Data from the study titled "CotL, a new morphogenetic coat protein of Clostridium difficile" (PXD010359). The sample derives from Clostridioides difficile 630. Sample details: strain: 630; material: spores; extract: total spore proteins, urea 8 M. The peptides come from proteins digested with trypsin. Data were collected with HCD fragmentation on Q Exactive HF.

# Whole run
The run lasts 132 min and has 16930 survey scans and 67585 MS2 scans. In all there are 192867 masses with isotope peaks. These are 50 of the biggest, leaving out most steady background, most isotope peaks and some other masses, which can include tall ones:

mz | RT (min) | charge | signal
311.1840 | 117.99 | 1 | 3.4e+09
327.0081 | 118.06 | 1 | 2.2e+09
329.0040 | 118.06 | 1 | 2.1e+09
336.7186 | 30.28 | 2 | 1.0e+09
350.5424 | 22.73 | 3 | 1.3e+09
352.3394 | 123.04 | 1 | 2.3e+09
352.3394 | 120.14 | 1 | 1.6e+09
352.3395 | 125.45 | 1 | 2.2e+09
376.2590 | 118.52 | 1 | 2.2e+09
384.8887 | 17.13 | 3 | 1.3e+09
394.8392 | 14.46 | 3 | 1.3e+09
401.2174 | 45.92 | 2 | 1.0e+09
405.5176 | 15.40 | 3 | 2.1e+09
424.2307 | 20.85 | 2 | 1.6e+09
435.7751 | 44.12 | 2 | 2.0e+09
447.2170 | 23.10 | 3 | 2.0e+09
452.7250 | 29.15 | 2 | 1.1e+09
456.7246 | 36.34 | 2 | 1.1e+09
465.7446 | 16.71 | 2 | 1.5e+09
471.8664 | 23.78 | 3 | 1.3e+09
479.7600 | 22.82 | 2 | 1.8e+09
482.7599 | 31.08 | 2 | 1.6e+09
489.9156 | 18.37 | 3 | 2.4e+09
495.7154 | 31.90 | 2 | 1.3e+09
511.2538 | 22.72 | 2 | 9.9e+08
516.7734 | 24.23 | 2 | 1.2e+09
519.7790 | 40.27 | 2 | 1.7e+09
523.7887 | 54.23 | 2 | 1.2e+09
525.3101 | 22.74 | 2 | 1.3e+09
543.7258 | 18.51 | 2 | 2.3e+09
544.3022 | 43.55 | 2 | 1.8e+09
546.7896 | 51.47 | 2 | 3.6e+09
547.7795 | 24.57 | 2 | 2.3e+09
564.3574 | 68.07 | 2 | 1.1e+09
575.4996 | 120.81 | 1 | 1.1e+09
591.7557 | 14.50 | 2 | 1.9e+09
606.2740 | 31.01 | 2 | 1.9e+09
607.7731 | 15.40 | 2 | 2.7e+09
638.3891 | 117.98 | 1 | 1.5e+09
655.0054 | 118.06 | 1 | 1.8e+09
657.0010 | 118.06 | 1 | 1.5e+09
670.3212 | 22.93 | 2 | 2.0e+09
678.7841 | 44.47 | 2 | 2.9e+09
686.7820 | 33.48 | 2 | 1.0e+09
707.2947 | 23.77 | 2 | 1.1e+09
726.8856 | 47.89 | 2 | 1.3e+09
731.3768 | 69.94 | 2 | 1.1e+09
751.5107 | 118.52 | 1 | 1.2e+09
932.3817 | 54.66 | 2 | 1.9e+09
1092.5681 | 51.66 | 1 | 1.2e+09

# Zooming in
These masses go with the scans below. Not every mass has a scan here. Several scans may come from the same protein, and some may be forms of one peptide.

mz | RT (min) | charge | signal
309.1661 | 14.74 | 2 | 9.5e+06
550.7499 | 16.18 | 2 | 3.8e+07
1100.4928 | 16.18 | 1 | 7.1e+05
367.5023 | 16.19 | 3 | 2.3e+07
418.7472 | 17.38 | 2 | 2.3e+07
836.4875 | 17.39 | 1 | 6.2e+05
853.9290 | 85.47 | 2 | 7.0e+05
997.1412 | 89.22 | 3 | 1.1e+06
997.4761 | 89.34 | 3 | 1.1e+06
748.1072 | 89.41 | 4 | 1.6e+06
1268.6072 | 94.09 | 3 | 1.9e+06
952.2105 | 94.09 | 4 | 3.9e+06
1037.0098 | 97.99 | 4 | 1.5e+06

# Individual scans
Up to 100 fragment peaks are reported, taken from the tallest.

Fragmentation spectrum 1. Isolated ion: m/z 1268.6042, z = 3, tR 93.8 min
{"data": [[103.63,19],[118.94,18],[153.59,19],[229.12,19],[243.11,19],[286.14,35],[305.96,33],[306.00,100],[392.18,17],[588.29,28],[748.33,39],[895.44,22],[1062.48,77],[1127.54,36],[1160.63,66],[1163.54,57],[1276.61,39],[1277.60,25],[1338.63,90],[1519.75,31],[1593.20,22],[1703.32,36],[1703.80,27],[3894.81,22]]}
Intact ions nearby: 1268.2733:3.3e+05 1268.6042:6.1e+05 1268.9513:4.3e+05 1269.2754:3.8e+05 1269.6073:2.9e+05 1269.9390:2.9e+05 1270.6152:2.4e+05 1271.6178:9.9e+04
Fragment ions: b2 (229.12) | b3 (286.14) | y3 (392.18) | y5 (588.29) | y6 (748.33) | b17-H2O++ (895.44) | y9 (1062.48) | y10 (1163.54) | y11 (1276.61) | y24++ (1338.63) | y14 (1519.75) | y31++ (1703.32)
Ranked matches:
  DLGIGYGSIN[Deamidated]HPVDRDPIC[Carbamidomethyl]GFSGVITSNIC[Carbamidomethyl]PVC[Carbamidomethyl]GR, low
  DLGIGYGSINHPVDRDPIC[Carbamidomethyl]GFSGVITSNIC[Carbamidomethyl]PVC[Carbamidomethyl]GR as its M+1 isotope, low

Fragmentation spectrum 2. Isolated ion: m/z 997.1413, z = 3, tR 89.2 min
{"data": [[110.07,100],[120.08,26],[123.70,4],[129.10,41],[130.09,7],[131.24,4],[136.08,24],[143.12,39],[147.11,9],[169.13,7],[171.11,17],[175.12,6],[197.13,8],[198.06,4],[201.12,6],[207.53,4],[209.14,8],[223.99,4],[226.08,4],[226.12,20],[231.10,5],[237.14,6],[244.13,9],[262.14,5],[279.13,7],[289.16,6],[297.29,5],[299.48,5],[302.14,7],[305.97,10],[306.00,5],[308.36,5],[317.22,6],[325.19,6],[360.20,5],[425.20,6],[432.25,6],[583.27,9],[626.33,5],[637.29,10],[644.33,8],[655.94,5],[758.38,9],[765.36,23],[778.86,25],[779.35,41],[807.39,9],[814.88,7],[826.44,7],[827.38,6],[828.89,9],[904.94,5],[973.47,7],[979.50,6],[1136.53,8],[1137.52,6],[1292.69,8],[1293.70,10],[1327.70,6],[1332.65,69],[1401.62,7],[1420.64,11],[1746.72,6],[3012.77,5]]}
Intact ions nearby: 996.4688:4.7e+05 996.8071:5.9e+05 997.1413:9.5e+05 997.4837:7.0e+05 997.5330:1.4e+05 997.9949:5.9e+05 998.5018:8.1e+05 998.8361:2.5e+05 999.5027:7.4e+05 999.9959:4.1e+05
Fragment ions: immonium H (110.07) | immonium F (120.08) | y1-H2O (129.10) | y1-NH3 (130.09) | immonium Y (136.08) | a2 (143.12) | y1 (147.11) | internal VP-CO (169.13) | b2 (171.11) | internal VP (197.13) | internal IS (201.12) | internal HV-CO (209.14) | internal HV (237.14) | y2-H2O (244.13) | y2 (262.14) | internal PVY (360.20) | y3 (425.20) | y5 (583.27) | b6-H2O (626.33) | b6 (644.33) | b13++ (778.86) | b13++ iso1 (779.35) | b7 (807.39) | y8 (973.47) | y9 (1136.53) | b19-H2O++ (1137.52) | y11 (1332.65) | b12-H2O (1401.62)
Ranked matches:
  GITDKEYYTNSFHVPVYYNISAYDK as its M+2 isotope, low
  GITDKEYYTN[Deamidated]SFHVPVYYNISAYDK as its M+1 isotope, low

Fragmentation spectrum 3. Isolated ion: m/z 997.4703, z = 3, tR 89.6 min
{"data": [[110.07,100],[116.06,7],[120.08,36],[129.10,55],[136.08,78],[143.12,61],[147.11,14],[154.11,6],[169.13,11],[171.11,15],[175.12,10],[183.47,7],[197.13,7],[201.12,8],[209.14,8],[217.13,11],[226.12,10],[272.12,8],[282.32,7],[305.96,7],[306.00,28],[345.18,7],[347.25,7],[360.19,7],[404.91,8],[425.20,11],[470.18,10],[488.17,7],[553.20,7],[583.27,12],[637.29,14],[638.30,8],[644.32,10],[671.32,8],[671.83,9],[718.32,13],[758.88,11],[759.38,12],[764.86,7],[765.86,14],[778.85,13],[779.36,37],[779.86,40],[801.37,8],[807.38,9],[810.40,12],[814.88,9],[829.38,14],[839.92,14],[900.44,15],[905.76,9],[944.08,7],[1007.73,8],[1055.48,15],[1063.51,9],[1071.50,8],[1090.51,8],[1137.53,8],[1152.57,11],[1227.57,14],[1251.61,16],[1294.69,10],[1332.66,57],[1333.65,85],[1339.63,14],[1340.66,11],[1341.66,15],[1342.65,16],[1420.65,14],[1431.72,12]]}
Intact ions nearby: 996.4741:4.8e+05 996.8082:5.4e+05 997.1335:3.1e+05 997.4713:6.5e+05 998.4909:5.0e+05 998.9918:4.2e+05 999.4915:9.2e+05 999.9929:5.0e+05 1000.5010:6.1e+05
Fragment ions: immonium H (110.07) | immonium F (120.08) | y1-H2O (129.10) | immonium Y (136.08) | a2 (143.12) | y1 (147.11) | internal VP-CO (169.13) | b2 (171.11) | internal VP (197.13) | internal IS (201.12) | internal TDK (345.18) | internal PVY (360.19) | y3 (425.20) | y5 (583.27) | b11++ (637.29) | b6 (644.32) | b13++ (779.36) | b13++ iso1 (779.86) | b7 (807.38) | y7 (810.40) | b9 (1071.50) | y11 (1332.66) | y11 iso1 (1333.65) | b12 (1420.65) | y12 (1431.72)
Ranked matches:
  GITDKEYYTN[Deamidated]SFHVPVYYNISAYDK as its M+2 isotope, medium
  GITDKEYYTNSFHVPVYYNISAYDK as its M+3 isotope, very low

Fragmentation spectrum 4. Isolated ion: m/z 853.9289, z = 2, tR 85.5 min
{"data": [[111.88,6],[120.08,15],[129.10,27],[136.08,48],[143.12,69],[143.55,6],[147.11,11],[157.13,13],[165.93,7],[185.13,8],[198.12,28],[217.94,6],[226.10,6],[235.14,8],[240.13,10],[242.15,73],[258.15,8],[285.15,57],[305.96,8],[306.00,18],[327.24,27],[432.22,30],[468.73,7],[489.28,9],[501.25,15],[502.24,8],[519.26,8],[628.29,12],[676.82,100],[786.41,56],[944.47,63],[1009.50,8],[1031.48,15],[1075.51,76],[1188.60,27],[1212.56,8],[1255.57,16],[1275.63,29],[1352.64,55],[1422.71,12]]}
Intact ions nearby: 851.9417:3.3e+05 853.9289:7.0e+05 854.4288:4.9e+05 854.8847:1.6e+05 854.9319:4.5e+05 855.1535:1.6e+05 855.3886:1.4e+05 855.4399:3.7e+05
Fragment ions: immonium F (120.08) | a1 (143.12) | internal GLS-H2O (240.13) | internal GLS (258.15) | b2 (285.15) | b3 (432.22) | y5 (489.28) | b4-H2O (501.25) | b4 (519.26) | y8 (786.41) | y10 (944.47) | y11 (1075.51) | y12 (1188.60) | y13 (1275.63) | y14 (1422.71)
Ranked matches:
  [Carbamidomethyl]-LNFSLMGTPAEGLSGR, very low

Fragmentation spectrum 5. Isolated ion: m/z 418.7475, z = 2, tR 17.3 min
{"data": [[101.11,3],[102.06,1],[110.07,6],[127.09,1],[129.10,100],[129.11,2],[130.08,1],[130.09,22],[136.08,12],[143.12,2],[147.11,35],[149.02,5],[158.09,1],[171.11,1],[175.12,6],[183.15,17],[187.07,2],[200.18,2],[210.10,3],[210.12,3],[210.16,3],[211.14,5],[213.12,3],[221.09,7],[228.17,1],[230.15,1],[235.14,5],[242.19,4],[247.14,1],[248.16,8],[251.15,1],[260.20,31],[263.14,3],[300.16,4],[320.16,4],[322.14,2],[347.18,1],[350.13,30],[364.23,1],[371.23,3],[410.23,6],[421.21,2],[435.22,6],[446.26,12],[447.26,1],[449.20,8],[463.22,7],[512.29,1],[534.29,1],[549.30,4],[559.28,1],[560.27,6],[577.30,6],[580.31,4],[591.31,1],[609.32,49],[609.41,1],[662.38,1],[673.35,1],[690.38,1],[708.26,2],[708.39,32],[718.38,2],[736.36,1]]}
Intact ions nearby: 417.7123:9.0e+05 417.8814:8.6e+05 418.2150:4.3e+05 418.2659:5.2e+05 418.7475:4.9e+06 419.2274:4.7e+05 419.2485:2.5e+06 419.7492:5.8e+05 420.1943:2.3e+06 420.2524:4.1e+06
Fragment ions: a1 (101.11) | immonium E (102.06) | y1-H2O (129.10) | y1-NH3 (130.09) | immonium Y (136.08) | y1 (147.11) | internal GE (187.07) | a2 (200.18) | b2-H2O (210.16) | b2-NH3 (211.14) | internal YG (221.09) | b2 (228.17) | internal VY-CO (235.14) | y2-H2O (242.19) | y2 (260.20) | internal VY (263.14) | internal GEI (300.16) | internal VYG (320.16) | internal YGE (350.13) | y3-H2O (371.23) | prec-NH3++ (410.23) | y4 (446.26) | internal VYGE (449.20) | internal YGEI (463.22) | a5 (549.30) | b5-H2O (559.28) | b5-NH3 (560.27) | b5 (577.30) | y5-H2O (591.31) | y5 (609.32) | b6-NH3 (673.35) | y6 (708.39)
Ranked matches:
  KVYGEIK, high

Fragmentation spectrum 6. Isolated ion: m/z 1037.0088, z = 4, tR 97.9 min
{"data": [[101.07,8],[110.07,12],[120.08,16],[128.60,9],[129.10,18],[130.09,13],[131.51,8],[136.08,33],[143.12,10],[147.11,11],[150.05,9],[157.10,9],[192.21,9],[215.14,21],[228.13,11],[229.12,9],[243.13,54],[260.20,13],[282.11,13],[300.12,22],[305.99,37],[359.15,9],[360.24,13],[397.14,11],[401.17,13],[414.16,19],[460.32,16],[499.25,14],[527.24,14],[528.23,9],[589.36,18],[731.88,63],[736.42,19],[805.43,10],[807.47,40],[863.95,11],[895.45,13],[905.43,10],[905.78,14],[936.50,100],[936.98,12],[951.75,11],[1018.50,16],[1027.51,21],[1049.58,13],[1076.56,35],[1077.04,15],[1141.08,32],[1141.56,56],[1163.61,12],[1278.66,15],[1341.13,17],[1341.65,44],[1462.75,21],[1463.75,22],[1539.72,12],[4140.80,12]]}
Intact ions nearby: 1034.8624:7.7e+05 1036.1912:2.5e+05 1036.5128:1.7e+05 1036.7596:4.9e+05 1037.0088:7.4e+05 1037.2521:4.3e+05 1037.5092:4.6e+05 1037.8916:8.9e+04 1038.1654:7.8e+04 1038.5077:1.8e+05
Fragment ions: immonium H (110.07) | immonium F (120.08) | y1-H2O (129.10) | y1-NH3 (130.09) | immonium Y (136.08) | y1 (147.11) | a2 (215.14) | internal NL (228.13) | internal VE (229.12) | b2 (243.13) | y2 (260.20) | internal DPS-H2O (282.11) | internal DPS (300.12) | internal LDGD (401.17) | internal PSDN (414.16) | y4 (460.32) | y5 (589.36) | y13++ (731.88) | y6 (736.42) | y7 (807.47) | b16++ (895.45) | y8 (936.50) | b17-H2O++ (936.98) | b18-H2O++ (1018.50) | b18++ (1027.51) | y9 (1049.58) | b19++ (1077.04) | b20++ (1141.56) | y10 (1163.61) | y11 (1278.66) | b24++ (1341.65) | y13 (1462.75) | y13 iso1 (1463.75) | b14 (1539.72)
Ranked matches:
  IEIEAPYHELTN[Deamidated]AGHITYVELDGDPSDNLEAFETVIK as its M+1 isotope, fairly high

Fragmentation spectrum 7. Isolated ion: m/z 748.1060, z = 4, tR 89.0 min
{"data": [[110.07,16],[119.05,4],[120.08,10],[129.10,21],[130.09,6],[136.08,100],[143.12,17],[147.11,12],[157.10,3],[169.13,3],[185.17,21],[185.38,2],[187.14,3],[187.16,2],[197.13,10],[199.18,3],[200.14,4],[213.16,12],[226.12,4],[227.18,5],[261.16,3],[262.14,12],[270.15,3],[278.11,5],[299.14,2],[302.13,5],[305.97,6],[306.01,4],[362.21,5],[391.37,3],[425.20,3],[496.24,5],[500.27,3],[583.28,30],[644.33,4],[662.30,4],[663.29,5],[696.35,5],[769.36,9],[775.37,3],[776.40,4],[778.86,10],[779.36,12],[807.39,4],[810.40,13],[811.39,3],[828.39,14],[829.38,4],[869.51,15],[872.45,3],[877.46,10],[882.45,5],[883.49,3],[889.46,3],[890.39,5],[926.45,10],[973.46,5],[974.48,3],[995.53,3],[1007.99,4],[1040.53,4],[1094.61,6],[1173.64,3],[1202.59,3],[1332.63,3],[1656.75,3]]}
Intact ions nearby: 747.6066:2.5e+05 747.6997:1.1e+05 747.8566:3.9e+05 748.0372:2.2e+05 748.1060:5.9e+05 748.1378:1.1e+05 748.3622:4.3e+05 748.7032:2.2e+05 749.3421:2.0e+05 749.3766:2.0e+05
Fragment ions: immonium H (110.07) | immonium F (120.08) | y1-H2O (129.10) | y1-NH3 (130.09) | immonium Y (136.08) | a2 (143.12) | y1 (147.11) | internal VP-CO (169.13) | internal VP (197.13) | y2 (262.14) | internal YN (278.11) | y3 (425.20) | y4 (496.24) | y5 (583.28) | b6 (644.33) | y6 (696.35) | b13++ (778.86) | b13++ iso1 (779.36) | b7 (807.39) | y7 (810.40) | b14++ (828.39) | b16++ (926.45) | y8 (973.46) | b17++ (1007.99) | y11 (1332.63)
Ranked matches:
  GITDKEYYTNSFHVPVYYNISAYDK as its M+2 isotope, high

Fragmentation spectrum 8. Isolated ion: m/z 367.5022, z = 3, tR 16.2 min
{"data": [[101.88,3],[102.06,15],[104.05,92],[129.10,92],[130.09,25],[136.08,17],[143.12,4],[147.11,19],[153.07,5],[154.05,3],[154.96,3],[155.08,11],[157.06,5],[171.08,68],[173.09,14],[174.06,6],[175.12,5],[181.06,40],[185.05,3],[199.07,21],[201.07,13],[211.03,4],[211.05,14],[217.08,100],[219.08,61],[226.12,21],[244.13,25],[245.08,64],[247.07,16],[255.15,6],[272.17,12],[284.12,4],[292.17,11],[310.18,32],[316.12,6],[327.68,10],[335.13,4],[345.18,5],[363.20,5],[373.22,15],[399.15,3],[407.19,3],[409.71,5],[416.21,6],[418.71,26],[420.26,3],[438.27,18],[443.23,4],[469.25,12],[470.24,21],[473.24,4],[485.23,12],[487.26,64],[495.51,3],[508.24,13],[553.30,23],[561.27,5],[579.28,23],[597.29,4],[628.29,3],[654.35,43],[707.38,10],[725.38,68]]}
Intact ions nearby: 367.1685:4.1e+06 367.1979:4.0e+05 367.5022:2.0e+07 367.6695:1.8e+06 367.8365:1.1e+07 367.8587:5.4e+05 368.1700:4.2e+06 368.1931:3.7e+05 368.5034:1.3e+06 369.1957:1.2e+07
Fragment ions: immonium E (102.06) | immonium M (104.05) | y1-H2O (129.10) | y1-NH3 (130.09) | immonium Y (136.08) | y1 (147.11) | a2 (219.08) | b2 (247.07) | y2-H2O (292.17) | y2 (310.18) | internal DEA (316.12) | y5++ (327.68) | internal TDK (345.18) | y6++ (363.20) | internal DKY (407.19) | internal ATDK (416.21) | y7-H2O++ (418.71) | y3-H2O (420.26) | y3 (438.27) | y8++ (485.23) | internal TDKY (508.24) | y4 (553.30) | y5 (654.35) | y6-H2O (707.38) | y6 (725.38)
Ranked matches:
  MDEATDKYK, high

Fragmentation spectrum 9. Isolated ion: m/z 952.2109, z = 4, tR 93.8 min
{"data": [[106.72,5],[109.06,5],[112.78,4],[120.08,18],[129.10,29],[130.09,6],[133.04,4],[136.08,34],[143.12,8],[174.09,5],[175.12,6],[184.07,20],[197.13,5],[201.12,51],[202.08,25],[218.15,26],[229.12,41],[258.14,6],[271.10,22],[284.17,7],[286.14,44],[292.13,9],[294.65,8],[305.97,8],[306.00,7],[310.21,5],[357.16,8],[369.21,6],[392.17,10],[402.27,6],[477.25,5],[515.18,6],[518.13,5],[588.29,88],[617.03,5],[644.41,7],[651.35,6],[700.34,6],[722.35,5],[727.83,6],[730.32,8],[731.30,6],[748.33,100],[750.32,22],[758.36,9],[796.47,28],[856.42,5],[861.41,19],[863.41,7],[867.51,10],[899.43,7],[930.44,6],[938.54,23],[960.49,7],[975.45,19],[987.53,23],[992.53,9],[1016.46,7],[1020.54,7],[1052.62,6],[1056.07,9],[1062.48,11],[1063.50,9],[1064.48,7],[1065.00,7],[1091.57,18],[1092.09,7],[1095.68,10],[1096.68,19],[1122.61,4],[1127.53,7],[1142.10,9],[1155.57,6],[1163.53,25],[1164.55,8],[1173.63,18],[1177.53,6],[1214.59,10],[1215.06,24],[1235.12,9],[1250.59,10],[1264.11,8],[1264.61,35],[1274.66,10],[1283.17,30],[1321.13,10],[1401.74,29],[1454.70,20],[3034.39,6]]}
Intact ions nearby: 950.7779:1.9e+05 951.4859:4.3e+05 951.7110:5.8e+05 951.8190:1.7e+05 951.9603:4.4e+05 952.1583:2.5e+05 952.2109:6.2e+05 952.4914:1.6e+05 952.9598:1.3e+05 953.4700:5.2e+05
Fragment ions: immonium F (120.08) | immonium C(cam) (133.04) | immonium Y (136.08) | internal SN-CO (174.09) | y1 (175.12) | internal SN-H2O (184.07) | internal PV (197.13) | a2 (201.12) | internal SN (202.08) | b2 (229.12) | a3 (258.14) | b3 (286.14) | internal GFS (292.13) | y5++ (294.65) | internal C[Carbamidomethyl]PV (357.16) | y3 (392.17) | y5 (588.29) | y6-NH3 (731.30) | y6 (748.33) | y7 (861.41) | b18++ (960.49) | y8 (975.45) | y9 (1062.48) | y10 (1163.53) | b22-NH3++ (1177.53) | b23++ (1214.59) | b24++ (1264.11) | b24++ iso1 (1264.61)
Ranked matches:
  DLGIGYGSINHPVDRDPIC[Carbamidomethyl]GFSGVITSNIC[Carbamidomethyl]PVC[Carbamidomethyl]GR as its M+3 isotope, fairly high

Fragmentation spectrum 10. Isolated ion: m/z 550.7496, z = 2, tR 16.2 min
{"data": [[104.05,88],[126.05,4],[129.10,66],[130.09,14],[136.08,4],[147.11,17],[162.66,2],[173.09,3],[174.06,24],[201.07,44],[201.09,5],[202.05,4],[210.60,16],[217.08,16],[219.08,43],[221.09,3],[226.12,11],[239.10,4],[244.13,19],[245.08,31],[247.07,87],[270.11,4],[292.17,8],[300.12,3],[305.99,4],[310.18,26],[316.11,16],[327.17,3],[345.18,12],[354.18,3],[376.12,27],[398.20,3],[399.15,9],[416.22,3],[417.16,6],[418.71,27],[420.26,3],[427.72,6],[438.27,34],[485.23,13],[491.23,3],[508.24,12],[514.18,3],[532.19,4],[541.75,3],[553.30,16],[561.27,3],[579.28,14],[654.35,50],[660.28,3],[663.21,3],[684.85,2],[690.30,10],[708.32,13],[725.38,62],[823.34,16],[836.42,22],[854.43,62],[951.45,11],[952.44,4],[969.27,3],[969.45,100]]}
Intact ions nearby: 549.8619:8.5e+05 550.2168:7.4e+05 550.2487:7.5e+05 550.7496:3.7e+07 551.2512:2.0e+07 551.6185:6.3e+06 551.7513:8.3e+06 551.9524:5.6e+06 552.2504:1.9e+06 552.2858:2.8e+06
The same neutral mass as scan 8, at another charge and at about the same time. Shared peaks include scan 8's b2, y1, y2, y3, y4, y5, y6 and y8++.
Fragment ions: immonium M (104.05) | y1-H2O (129.10) | y1-NH3 (130.09) | immonium Y (136.08) | y1 (147.11) | internal AT (173.09) | internal EA (201.09) | internal TD (217.08) | a2 (219.08) | internal DK (244.13) | internal DE (245.08) | b2 (247.07) | y2-H2O (292.17) | y2 (310.18) | internal DEA (316.11) | internal TDK-H2O (327.17) | internal TDK (345.18) | b3 (376.12) | internal DEAT (417.16) | y7-H2O++ (418.71) | y3-H2O (420.26) | y7++ (427.72) | y3 (438.27) | y8++ (485.23) | internal TDKY (508.24) | prec-H2O++ (541.75) | y4 (553.30) | y5 (654.35) | y6 (725.38) | y7-H2O (836.42) | y7 (854.43) | y8-H2O (951.45) | y8-NH3 (952.44) | y8 (969.45)
Ranked matches:
  MDEATDKYK, high

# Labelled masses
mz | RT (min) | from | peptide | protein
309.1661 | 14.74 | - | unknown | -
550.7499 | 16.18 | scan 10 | MDEATDKYK | nrdD
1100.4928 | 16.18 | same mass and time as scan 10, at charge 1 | MDEATDKYK | nrdD
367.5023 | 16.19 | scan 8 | MDEATDKYK | nrdD
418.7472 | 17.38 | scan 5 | KVYGEIK | nrdD
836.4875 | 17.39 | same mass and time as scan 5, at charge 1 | KVYGEIK | nrdD
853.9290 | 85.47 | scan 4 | [Carbamidomethyl]-LNFSLMGTPAEGLSGR (only a guess) | nrdD, if the peptide is right
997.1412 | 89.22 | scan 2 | GITDKEYYTNSFHVPVYYNISAYDK as its M+2 isotope (uncertain) | nrdD
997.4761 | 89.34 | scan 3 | GITDKEYYTN[Deamidated]SFHVPVYYNISAYDK as its M+2 isotope (uncertain) | nrdD
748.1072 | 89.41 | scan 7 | GITDKEYYTNSFHVPVYYNISAYDK as its M+2 isotope | nrdD
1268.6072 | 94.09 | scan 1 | DLGIGYGSIN[Deamidated]HPVDRDPIC[Carbamidomethyl]GFSGVITSNIC[Carbamidomethyl]PVC[Carbamidomethyl]GR (uncertain) | nrdD
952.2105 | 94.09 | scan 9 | DLGIGYGSINHPVDRDPIC[Carbamidomethyl]GFSGVITSNIC[Carbamidomethyl]PVC[Carbamidomethyl]GR as its M+3 isotope | nrdD
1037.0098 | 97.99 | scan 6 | IEIEAPYHELTN[Deamidated]AGHITYVELDGDPSDNLEAFETVIK as its M+1 isotope | nrdD

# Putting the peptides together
- Scans 1, 2, 3, 5, 6, 7, 8, 9 and 10: 5 peptides of Anaerobic ribonucleoside triphosphate reductase (nrdD, Q18CJ6). These scans cover residues 605-613, 636-704 and 708-742 of its 783 residues. Scan 4 may belong here too.